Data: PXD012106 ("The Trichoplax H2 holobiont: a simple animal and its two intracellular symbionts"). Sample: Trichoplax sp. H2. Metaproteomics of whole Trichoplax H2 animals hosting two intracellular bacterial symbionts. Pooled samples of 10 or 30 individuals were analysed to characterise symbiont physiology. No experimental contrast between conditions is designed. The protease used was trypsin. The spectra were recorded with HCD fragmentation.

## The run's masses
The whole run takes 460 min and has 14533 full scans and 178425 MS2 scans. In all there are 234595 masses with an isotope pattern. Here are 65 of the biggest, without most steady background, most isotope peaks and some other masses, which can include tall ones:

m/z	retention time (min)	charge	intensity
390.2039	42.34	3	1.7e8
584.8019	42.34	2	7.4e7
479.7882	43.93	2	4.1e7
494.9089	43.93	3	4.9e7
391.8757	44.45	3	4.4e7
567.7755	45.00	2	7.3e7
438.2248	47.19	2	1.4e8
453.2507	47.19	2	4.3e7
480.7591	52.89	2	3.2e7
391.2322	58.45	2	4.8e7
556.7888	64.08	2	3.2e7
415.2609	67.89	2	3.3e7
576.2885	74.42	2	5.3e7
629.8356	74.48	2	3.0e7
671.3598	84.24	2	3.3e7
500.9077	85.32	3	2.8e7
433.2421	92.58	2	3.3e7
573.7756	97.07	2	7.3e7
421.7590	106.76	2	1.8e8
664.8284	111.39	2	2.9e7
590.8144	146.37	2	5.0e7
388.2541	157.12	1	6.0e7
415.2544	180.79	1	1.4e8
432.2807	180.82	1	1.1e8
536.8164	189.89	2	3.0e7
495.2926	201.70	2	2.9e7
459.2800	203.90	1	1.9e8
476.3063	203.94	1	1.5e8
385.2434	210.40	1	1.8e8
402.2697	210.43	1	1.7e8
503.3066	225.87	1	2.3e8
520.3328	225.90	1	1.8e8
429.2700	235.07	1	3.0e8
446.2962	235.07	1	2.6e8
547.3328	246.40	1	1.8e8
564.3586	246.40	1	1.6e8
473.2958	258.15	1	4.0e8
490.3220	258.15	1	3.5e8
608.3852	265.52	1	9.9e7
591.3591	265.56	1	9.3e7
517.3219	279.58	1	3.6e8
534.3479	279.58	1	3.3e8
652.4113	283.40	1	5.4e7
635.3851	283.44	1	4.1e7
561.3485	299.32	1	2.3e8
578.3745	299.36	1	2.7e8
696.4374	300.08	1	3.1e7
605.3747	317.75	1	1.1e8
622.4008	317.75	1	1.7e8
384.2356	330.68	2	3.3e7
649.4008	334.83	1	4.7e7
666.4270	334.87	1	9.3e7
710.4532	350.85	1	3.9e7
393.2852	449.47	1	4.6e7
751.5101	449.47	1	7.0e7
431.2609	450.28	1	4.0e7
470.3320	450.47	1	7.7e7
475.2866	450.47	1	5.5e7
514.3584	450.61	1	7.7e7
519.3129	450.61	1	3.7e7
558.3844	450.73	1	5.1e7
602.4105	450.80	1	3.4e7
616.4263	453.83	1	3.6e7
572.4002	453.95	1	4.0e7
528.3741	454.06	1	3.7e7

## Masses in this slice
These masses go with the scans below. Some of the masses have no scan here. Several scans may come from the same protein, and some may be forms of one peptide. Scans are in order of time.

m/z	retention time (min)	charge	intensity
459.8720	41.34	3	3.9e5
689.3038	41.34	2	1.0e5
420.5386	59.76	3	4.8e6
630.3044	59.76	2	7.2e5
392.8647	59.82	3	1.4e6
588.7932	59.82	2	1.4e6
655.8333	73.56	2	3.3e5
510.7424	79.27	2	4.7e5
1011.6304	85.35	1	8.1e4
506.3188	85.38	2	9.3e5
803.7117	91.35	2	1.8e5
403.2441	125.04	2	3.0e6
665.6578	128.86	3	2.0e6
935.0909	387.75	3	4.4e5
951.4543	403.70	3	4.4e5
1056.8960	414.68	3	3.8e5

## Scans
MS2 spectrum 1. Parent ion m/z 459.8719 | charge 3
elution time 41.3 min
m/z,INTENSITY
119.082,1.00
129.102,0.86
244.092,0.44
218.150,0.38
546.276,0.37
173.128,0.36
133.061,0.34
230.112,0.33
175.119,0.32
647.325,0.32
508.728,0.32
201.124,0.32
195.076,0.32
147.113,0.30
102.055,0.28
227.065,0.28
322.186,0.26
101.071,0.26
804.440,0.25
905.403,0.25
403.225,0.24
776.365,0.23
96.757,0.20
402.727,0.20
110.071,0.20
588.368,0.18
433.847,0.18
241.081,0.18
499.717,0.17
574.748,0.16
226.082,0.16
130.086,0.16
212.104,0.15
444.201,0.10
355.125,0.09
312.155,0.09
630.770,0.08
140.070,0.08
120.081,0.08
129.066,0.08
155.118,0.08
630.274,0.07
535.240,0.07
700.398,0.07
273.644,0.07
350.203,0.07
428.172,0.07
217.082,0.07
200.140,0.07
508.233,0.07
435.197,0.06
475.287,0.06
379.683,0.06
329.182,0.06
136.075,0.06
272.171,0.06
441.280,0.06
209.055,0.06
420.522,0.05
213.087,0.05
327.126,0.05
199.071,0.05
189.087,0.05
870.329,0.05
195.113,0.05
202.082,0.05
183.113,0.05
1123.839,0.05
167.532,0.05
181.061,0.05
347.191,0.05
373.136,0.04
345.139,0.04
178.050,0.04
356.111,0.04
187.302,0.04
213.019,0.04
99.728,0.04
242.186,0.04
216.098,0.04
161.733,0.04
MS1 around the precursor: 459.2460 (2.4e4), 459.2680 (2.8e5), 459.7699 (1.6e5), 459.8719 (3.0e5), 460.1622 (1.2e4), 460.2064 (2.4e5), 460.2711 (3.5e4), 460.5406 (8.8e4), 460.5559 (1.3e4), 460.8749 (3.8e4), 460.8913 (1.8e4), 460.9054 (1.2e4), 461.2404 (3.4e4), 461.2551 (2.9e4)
Call: TQDQEETSHFR
Conf.: confident, 99%
Next best: -
Fragment assignments:
| m/z | ion |
|---|---|
| 101.071 | imm(Q) |
| 102.055 | imm(E) |
| 110.071 | imm(H) |
| 120.081 | imm(F) |
| 175.119 | y1 |
| 212.104 | b2-H2O |
| 213.087 | b2-NH3 |
| 230.112 | b2 |
| 273.644 | y4²⁺ |
| 322.186 | y2 |
| 327.126 | b3-H2O |
| 345.139 | b3 |
| 355.125 | internal-DQE-H2O |
| 373.136 | internal-DQE |
| 379.683 | y6-H2O²⁺ |
| 444.201 | y7-H2O²⁺ |
| 508.233 | y8-H2O²⁺ |
| 508.728 | y8-NH3²⁺ |
| 546.276 | y4 |
| 574.748 | y9²⁺ |
| 647.325 | y5 |
| 776.365 | y6 |
| 905.403 | y7 |

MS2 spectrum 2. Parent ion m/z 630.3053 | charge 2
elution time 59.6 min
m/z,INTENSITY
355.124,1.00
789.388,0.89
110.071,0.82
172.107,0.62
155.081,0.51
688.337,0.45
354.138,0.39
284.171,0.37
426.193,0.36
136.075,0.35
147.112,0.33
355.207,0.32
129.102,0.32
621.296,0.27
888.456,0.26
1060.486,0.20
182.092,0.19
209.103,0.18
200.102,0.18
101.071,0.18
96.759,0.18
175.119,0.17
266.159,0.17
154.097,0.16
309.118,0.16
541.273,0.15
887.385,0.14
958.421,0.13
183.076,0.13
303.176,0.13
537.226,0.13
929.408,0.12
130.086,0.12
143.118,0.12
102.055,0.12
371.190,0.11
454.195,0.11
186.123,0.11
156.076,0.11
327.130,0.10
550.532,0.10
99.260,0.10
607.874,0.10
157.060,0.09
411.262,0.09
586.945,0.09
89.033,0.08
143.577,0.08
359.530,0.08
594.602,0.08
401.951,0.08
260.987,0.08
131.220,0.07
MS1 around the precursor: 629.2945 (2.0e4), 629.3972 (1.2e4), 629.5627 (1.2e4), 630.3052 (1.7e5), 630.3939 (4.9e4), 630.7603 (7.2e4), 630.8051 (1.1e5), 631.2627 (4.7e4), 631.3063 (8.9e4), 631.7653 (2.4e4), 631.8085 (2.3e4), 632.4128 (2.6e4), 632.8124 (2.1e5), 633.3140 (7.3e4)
Call: QAGDVTFADAHK
Conf.: confident, 99%
Next best: -
Fragment assignments:
| m/z | ion |
|---|---|
| 101.071 | a1 |
| 110.071 | imm(H) |
| 129.102 | y1-H2O |
| 130.086 | y1-NH3 |
| 147.112 | y1 |
| 172.107 | a2 |
| 182.092 | b2-H2O |
| 183.076 | b2-NH3 |
| 200.102 | b2 |
| 209.103 | internal-AH |
| 266.159 | y2-H2O |
| 284.171 | y2 |
| 354.138 | b4-H2O |
| 355.124 | b4-NH3 |
| 355.207 | y3 |
| 454.195 | b5-NH3 |
| 541.273 | y5 |
| 621.296 | prec-H2O²⁺ |
| 688.337 | y6 |
| 789.388 | y7 |
| 887.385 | b9-H2O |
| 888.456 | y8 |
| 958.421 | b10-H2O |
| 1060.486 | y10 |

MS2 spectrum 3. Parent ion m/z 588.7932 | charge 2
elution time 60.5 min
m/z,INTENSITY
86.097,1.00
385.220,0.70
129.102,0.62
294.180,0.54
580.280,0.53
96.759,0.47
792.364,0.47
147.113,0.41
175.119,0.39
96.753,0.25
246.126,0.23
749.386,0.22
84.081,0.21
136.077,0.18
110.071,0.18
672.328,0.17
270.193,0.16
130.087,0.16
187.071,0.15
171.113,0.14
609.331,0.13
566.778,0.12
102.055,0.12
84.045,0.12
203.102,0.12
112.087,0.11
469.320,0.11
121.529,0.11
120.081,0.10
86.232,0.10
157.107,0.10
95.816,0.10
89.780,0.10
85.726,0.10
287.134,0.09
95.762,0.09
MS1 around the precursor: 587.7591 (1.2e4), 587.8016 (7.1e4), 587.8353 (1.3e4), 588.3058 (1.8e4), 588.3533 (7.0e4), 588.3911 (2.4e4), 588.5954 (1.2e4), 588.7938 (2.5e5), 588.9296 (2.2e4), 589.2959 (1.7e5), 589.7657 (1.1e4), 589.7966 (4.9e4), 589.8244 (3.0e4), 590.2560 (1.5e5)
Call: RLDGTELC(cam)GR
Conf.: fairly confident, 90%
Next best: -
Fragment assignments:
| m/z | ion |
|---|---|
| 84.045 | imm(E-H2O) |
| 86.097 | imm(L/I) |
| 102.055 | imm(E) |
| 112.087 | imm(R-NH3) |
| 157.107 | y1-H2O |
| 175.119 | y1 |
| 270.193 | b2 |
| 385.220 | b3 |
| 580.280 | prec-NH3²⁺ |
| 672.328 | b6 |
| 792.364 | y7 |

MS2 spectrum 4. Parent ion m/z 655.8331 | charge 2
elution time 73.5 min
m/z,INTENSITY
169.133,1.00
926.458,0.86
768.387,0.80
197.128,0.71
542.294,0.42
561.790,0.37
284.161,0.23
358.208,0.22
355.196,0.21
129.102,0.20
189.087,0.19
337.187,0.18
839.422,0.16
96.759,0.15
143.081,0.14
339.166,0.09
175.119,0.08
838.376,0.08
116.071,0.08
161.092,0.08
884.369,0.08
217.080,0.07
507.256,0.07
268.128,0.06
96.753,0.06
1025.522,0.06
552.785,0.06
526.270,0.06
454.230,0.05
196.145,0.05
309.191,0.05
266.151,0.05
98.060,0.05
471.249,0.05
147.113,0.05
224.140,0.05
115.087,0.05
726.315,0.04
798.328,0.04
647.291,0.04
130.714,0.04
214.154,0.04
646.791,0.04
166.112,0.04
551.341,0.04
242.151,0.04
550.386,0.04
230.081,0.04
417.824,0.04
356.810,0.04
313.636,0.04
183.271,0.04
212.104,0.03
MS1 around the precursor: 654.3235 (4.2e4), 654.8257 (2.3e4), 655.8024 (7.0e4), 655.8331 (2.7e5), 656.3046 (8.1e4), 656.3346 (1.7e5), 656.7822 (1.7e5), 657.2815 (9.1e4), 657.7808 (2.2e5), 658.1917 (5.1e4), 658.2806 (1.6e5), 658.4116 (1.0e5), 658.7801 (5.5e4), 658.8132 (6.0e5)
Call: STPVSAPEPSPNK
Conf.: confident, 99%
Next best: -
Fragment assignments:
| m/z | ion |
|---|---|
| 129.102 | y1-H2O |
| 147.113 | y1 |
| 161.092 | a2 |
| 169.133 | internal-PV-CO |
| 189.087 | b2 |
| 197.128 | internal-PV |
| 212.104 | internal-PN |
| 266.151 | internal-PVS-H2O |
| 268.128 | b3-H2O |
| 284.161 | internal-PVS |
| 355.196 | internal-PVSA |
| 358.208 | y3 |
| 454.230 | b5-H2O |
| 542.294 | y5 |
| 552.785 | y11-H2O²⁺ |
| 561.790 | y11²⁺ |
| 768.387 | y7 |
| 839.422 | y8 |
| 926.458 | y9 |
| 1025.522 | y10 |

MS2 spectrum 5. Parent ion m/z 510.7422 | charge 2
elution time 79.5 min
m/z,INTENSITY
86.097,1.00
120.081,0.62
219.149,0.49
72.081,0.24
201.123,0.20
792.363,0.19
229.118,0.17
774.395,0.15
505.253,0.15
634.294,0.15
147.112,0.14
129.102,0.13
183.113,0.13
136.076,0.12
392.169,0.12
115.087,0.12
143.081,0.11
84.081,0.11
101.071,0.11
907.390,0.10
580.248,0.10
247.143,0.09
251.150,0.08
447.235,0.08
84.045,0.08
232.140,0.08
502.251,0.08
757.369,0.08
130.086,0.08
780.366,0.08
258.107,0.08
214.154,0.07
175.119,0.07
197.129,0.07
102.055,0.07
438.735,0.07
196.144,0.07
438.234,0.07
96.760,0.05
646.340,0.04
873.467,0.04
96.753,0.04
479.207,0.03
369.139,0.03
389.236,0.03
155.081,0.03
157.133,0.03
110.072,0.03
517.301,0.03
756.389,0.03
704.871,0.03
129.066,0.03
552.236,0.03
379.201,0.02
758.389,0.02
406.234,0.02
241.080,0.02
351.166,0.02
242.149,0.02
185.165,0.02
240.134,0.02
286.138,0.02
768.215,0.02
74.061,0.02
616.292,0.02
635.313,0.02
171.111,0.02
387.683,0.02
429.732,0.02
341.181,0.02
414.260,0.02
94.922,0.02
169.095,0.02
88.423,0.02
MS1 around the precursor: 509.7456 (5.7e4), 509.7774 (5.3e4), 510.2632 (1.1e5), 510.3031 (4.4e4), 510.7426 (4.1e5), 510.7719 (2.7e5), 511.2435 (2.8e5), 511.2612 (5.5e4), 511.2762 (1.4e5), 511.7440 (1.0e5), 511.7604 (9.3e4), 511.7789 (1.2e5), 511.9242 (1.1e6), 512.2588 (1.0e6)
Compared with scan 3, the neutral mass is about 156.10 Da lighter. Recurring here: that scan's y1 and y7. Moved by the same mass: scan 3's b3 to 229.118 (b2 here).
Call: LDGTELC(cam)GR
Conf.: confident, 99%
Next best: -
Fragment assignments:
| m/z | ion |
|---|---|
| 74.061 | imm(T) |
| 84.045 | imm(E-H2O) |
| 86.097 | imm(L/I) |
| 102.055 | imm(E) |
| 175.119 | y1 |
| 201.123 | a2 |
| 229.118 | b2 |
| 232.140 | y2 |
| 286.138 | b3 |
| 387.683 | y7-H2O²⁺ |
| 392.169 | y3 |
| 505.253 | y4 |
| 634.294 | y5 |
| 792.363 | y7 |
| 907.390 | y8 |

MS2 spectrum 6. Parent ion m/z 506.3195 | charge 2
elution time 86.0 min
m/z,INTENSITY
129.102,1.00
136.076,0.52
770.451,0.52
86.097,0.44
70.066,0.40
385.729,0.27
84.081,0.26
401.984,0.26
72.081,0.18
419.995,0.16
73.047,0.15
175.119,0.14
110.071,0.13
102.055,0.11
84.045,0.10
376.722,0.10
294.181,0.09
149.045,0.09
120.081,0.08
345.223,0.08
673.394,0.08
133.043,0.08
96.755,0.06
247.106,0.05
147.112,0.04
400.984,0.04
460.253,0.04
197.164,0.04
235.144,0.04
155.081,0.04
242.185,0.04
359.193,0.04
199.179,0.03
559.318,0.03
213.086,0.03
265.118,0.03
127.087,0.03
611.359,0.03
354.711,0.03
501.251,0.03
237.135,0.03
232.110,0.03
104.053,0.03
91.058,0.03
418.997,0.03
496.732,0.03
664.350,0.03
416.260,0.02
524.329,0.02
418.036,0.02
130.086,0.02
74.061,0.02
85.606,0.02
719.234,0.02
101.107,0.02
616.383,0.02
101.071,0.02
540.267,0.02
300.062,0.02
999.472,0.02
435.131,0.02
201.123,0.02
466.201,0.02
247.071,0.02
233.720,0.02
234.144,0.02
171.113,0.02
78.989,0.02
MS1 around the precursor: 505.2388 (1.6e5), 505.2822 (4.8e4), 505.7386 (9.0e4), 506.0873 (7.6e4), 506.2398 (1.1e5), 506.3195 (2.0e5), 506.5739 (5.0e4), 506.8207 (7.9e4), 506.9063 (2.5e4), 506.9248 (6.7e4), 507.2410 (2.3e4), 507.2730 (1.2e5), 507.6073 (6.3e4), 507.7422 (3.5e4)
Call: KIPGTVAIGR
Conf.: confident, 99%
Next best: -
Fragment assignments:
| m/z | ion |
|---|---|
| 70.066 | imm(P) |
| 72.081 | imm(V) |
| 74.061 | imm(T) |
| 84.081 | imm(K-NH3) |
| 86.097 | imm(L/I) |
| 101.107 | a1 |
| 175.119 | y1 |
| 242.185 | b2 |
| 345.223 | y3 |
| 376.722 | y8-H2O²⁺ |
| 385.729 | y8²⁺ |
| 416.260 | y4 |
| 616.383 | y6 |
| 673.394 | y7 |
| 770.451 | y8 |

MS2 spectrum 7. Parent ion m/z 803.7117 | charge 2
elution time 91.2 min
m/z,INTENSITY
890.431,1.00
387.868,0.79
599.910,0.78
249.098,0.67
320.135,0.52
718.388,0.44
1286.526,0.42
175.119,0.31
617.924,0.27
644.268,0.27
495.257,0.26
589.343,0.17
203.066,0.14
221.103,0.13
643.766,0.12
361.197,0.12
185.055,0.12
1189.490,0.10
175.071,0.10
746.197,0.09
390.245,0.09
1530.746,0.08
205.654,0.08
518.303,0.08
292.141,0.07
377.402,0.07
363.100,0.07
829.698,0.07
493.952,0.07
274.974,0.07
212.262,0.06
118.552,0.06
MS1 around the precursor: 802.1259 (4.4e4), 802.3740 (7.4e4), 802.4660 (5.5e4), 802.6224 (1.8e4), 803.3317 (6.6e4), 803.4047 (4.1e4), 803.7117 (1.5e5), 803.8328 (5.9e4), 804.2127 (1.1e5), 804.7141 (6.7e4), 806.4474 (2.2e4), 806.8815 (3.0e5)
Call: not identified

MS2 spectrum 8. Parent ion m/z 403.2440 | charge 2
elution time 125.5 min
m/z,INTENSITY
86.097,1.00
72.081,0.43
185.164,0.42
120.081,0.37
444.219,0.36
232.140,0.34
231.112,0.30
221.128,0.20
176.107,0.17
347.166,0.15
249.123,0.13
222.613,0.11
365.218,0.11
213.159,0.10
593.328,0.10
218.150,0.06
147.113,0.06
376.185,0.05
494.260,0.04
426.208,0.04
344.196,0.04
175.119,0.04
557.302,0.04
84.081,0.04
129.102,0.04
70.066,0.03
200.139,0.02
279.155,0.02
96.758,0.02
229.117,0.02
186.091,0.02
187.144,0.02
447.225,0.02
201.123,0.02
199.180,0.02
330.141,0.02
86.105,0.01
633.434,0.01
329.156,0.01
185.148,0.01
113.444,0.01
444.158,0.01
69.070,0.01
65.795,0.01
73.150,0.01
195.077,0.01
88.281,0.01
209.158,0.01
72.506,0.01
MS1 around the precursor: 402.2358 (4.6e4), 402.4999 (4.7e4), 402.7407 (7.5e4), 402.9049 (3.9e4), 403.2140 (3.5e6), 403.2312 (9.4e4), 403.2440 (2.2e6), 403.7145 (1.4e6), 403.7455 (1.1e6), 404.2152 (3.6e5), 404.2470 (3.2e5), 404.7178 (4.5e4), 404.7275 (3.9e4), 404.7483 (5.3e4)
Call: VIVEFAK
Conf.: confident, 99%
Next best: -
Fragment assignments:
| m/z | ion |
|---|---|
| 72.081 | imm(V) |
| 84.081 | imm(K-NH3) |
| 86.097 | imm(L/I) |
| 120.081 | imm(F) |
| 129.102 | y1-H2O |
| 147.113 | y1 |
| 185.164 | a2 |
| 200.139 | y2-H2O |
| 201.123 | y2-NH3 |
| 213.159 | b2 |
| 218.150 | y2 |
| 229.117 | internal-VE |
| 365.218 | y3 |
| 376.185 | internal-VEF |
| 447.225 | internal-VEFA |
| 494.260 | y4 |
| 593.328 | y5 |

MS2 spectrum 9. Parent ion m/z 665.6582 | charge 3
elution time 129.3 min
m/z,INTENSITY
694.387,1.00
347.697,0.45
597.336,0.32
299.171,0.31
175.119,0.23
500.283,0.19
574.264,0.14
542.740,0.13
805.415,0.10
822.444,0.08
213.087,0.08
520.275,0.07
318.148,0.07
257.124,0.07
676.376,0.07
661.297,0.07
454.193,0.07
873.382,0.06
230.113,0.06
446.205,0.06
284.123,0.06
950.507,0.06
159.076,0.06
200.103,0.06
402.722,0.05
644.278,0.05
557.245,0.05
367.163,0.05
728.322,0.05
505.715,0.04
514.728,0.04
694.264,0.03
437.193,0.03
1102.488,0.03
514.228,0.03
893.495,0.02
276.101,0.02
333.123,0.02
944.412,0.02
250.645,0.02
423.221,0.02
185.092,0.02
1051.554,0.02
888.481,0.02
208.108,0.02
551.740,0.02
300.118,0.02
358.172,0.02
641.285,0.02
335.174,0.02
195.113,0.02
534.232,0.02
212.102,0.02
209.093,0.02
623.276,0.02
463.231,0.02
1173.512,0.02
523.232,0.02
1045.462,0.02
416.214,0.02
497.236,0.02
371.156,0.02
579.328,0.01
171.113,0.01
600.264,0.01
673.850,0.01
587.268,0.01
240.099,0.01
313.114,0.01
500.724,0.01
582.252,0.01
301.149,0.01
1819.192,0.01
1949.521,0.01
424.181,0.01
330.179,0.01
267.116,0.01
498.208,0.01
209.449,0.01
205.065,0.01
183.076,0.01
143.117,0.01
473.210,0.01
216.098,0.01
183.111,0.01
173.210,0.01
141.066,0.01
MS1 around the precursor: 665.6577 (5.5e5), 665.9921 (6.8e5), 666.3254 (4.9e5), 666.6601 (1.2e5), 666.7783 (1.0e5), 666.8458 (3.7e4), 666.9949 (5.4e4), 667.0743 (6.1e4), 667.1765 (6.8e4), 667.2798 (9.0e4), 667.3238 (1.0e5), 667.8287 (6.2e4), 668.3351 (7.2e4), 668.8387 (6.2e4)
Call: no reliable match

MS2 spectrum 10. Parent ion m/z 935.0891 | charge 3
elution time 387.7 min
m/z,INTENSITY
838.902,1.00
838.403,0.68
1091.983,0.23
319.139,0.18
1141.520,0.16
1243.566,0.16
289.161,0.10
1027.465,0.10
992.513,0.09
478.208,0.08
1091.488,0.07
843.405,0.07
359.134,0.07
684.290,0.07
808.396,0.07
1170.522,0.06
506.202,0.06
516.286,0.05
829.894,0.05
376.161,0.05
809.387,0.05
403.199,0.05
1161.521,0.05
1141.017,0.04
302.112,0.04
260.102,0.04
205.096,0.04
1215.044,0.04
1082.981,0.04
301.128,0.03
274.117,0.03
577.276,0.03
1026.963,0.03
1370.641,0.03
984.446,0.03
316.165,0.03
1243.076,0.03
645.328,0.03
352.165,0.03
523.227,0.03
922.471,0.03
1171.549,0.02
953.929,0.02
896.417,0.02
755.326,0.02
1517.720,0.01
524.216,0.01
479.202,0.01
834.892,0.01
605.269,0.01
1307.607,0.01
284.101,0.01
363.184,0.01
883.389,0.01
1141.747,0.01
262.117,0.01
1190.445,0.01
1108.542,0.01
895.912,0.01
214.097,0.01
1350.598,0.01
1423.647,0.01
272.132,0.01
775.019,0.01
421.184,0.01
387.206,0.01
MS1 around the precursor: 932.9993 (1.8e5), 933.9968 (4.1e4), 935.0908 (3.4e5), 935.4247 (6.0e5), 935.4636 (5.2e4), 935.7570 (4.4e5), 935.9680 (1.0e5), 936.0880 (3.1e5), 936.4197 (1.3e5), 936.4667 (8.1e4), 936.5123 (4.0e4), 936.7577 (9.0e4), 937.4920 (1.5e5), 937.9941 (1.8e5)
Call: NGFGFVEFDDPRDAEDAIYELNNR
Conf.: confident, 99%
Next best: -
Fragment assignments:
| m/z | ion |
|---|---|
| 205.096 | internal-GF |
| 262.117 | internal-GFG |
| 272.132 | y2-NH3 |
| 289.161 | y2 |
| 301.128 | b3-H2O |
| 302.112 | b3-NH3 |
| 319.139 | b3 |
| 352.165 | internal-FGF |
| 359.134 | b4-NH3 |
| 376.161 | b4 |
| 403.199 | y3 |
| 506.202 | b5-NH3 |
| 516.286 | y4 |
| 523.227 | b5 |
| 605.269 | b6-NH3 |
| 645.328 | y5 |
| 684.290 | internal-PRDAED |
| 808.396 | y6 |
| 829.894 | y14-NH3²⁺ |
| 838.403 | y14²⁺ |
| 838.902 | y14²⁺ iso1 |
| 895.912 | y15²⁺ |
| 896.417 | y15²⁺ iso1 |
| 992.513 | y8 |
| 1026.963 | y17²⁺ |
| 1082.981 | y18-NH3²⁺ |
| 1091.488 | y18²⁺ |
| 1141.017 | y19²⁺ |
| 1243.076 | y21²⁺ |
| 1307.607 | y11 |

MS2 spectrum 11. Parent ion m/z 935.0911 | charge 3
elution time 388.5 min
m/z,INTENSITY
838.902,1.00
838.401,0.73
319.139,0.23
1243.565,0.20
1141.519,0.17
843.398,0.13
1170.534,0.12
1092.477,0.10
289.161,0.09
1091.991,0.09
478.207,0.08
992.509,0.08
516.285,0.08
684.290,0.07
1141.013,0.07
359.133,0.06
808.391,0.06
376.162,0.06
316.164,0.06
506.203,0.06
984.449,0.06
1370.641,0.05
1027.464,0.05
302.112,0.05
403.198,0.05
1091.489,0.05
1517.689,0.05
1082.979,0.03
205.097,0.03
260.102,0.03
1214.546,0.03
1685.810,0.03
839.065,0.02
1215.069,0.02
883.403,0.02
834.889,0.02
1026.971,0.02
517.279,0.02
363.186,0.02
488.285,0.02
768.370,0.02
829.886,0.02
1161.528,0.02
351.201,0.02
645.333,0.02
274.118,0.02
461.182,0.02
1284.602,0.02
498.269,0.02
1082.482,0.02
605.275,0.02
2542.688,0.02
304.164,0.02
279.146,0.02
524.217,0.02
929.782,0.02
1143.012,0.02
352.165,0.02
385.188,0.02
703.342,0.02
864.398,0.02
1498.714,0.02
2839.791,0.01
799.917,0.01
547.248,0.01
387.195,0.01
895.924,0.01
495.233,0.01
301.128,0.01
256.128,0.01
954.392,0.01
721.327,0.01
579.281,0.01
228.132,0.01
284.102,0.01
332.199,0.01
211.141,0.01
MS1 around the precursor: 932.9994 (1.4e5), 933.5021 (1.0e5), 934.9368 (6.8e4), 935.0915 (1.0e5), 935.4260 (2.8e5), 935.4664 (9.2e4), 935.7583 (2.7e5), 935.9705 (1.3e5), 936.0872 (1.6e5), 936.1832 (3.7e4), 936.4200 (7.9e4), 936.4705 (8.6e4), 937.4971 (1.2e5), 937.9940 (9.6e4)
The same precursor as scan 10. The peaks in common include scan 10's y5, y6, y8, y14²⁺, y15²⁺, y17²⁺, y18²⁺ and y19²⁺.
Call: NGFGFVEFDDPRDAEDAIYELNNR
Conf.: confident, 99%
Next best: -
Fragment assignments:
| m/z | ion |
|---|---|
| 289.161 | y2 |
| 301.128 | b3-H2O |
| 302.112 | b3-NH3 |
| 304.164 | internal-GFV |
| 319.139 | b3 |
| 352.165 | internal-FGF |
| 359.133 | b4-NH3 |
| 376.162 | b4 |
| 403.198 | y3 |
| 506.203 | b5-NH3 |
| 516.285 | y4 |
| 605.275 | b6-NH3 |
| 645.333 | y5 |
| 684.290 | internal-PRDAED |
| 808.391 | y6 |
| 829.886 | y14-NH3²⁺ |
| 838.401 | y14²⁺ |
| 838.902 | y14²⁺ iso1 |
| 895.924 | y15²⁺ |
| 992.509 | y8 |
| 1026.971 | y17²⁺ |
| 1027.464 | y17²⁺ iso1 |
| 1082.482 | y18-H2O²⁺ |
| 1082.979 | y18-NH3²⁺ |
| 1091.489 | y18²⁺ |
| 1091.991 | y18²⁺ iso1 |
| 1141.013 | y19²⁺ |
| 1141.519 | y19²⁺ iso1 |
| 1214.546 | y20²⁺ |

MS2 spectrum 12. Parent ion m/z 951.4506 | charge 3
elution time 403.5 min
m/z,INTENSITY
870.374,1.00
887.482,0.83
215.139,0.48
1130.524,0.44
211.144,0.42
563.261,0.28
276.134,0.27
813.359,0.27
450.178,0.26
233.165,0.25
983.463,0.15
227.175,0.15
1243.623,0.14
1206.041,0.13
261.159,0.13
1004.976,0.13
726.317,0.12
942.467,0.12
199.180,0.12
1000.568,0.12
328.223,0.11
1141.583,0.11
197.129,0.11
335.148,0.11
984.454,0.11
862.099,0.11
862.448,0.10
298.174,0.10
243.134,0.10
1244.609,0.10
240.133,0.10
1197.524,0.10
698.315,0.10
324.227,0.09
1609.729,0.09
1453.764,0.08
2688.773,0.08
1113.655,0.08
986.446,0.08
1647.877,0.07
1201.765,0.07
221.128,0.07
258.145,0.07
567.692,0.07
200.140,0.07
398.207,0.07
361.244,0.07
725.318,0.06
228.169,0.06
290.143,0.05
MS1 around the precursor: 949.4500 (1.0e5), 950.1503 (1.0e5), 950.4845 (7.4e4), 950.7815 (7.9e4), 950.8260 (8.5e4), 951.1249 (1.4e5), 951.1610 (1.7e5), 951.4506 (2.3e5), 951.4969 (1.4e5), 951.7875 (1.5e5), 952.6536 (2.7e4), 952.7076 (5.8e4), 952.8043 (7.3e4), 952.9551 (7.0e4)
Call: NSTLAYQDQGN(deam)GFPIIFIGSYLC(cam)DR via the M+2 peak
Conf.: leaning, 80%
Next best: other - doubtful, 20%
Fragment assignments:
| m/z | ion |
|---|---|
| 240.133 | internal-IGS-H2O |
| 258.145 | internal-IGS |
| 290.143 | y2 |
| 324.227 | internal-PII |
| 398.207 | b4-H2O |
| 450.178 | y3 |
| 563.261 | y4 |
| 726.317 | y5 |
| 813.359 | y6 |
| 870.374 | y7 |
| 983.463 | y8 |
| 1130.524 | y9 |
| 1243.623 | y10 |
| 1453.764 | y12 |

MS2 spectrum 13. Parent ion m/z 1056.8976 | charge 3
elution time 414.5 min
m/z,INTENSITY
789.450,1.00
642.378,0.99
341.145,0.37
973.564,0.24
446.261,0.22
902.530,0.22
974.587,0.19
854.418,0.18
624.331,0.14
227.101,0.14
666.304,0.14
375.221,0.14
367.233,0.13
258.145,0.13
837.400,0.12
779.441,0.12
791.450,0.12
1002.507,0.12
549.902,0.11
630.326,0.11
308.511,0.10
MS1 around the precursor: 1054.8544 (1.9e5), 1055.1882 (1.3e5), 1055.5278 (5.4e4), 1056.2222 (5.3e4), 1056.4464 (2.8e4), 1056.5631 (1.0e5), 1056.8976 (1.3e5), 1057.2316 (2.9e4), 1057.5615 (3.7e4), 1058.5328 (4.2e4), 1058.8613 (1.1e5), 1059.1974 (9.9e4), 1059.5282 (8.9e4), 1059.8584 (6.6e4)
Call: ETPENLAVFPALLQQVDEAQAIFPVAVEK via the M+2 peak
Conf.: fairly confident, 90%
Next best: -
Fragment assignments:
| m/z | ion |
|---|---|
| 227.101 | internal-PE |
| 258.145 | y2-H2O |
| 341.145 | internal-PEN |
| 367.233 | internal-PVAV |
| 375.221 | y3 |
| 446.261 | y4 |
| 624.331 | internal-PENLAV |
| 642.378 | y6 |
| 666.304 | b6-H2O |
| 789.450 | y7 |
| 837.400 | b8-NH3 |
| 854.418 | b8 |
| 902.530 | y8 |
| 973.564 | y9 |

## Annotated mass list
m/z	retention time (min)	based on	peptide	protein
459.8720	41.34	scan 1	TQDQEETSHFR	U2 snRNP-associated SURP motif-containing protein (B3RIF0)
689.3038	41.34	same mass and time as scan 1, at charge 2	TQDQEETSHFR	U2 snRNP-associated SURP motif-containing protein (B3RIF0)
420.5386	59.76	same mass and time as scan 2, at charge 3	QAGDVTFADAHK	RRM domain-containing protein (B3RTL0)
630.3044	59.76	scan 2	QAGDVTFADAHK	RRM domain-containing protein (B3RTL0)
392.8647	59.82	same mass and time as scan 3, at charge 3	RLDGTELC(cam)GR	RRM domain-containing protein (B3RTL0)
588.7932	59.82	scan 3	RLDGTELC(cam)GR	RRM domain-containing protein (B3RTL0)
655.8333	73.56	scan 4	STPVSAPEPSPNK	U2 snRNP-associated SURP motif-containing protein (B3RIF0)
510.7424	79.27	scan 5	LDGTELC(cam)GR	RRM domain-containing protein (B3RTL0)
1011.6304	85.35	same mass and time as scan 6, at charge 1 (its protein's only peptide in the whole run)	KIPGTVAIGR	AB hydrolase-1 domain-containing protein (B3RUP5) (rests on one peptide)
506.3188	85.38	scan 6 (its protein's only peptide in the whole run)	KIPGTVAIGR	AB hydrolase-1 domain-containing protein (B3RUP5) (rests on one peptide)
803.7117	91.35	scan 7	not assigned	-
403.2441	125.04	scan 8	VIVEFAK	RRM domain-containing protein (B3RTL0)
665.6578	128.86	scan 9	not assigned	-
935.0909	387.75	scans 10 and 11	NGFGFVEFDDPRDAEDAIYELNNR	RRM domain-containing protein (B3RTL0)
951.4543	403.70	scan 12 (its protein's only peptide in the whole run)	NSTLAYQDQGN(deam)GFPIIFIGSYLC(cam)DR via the M+2 peak (uncertain)	AB hydrolase-1 domain-containing protein (B3RUP5), if the peptide is right (rests on one peptide)
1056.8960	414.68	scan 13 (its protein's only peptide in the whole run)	ETPENLAVFPALLQQVDEAQAIFPVAVEK via the M+2 peak	AB hydrolase-1 domain-containing protein (B3RUP5) (rests on one peptide)

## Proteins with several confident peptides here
- Scans 1 and 4: 2 peptides of U2 snRNP-associated SURP motif-containing protein (TRIADDRAFT_51296, B3RIF0, Trichoplax adhaerens). These scans cover residues 119-131 and 608-618 of its 828 residues.
- Scans 2, 3, 5, 8, 10 and 11: 5 peptides of RRM domain-containing protein (TRIADDRAFT_23659, B3RTL0, Trichoplax adhaerens). These scans cover residues 35-58, 65-71, 126-137 and 160-169 of its 266 residues.
- Scans 6 and 13: 2 peptides of AB hydrolase-1 domain-containing protein (TRIADDRAFT_55364, B3RUP5, Trichoplax adhaerens). These scans cover residues 125-153 and 185-194 of its 270 residues. Scan 12 may belong here too.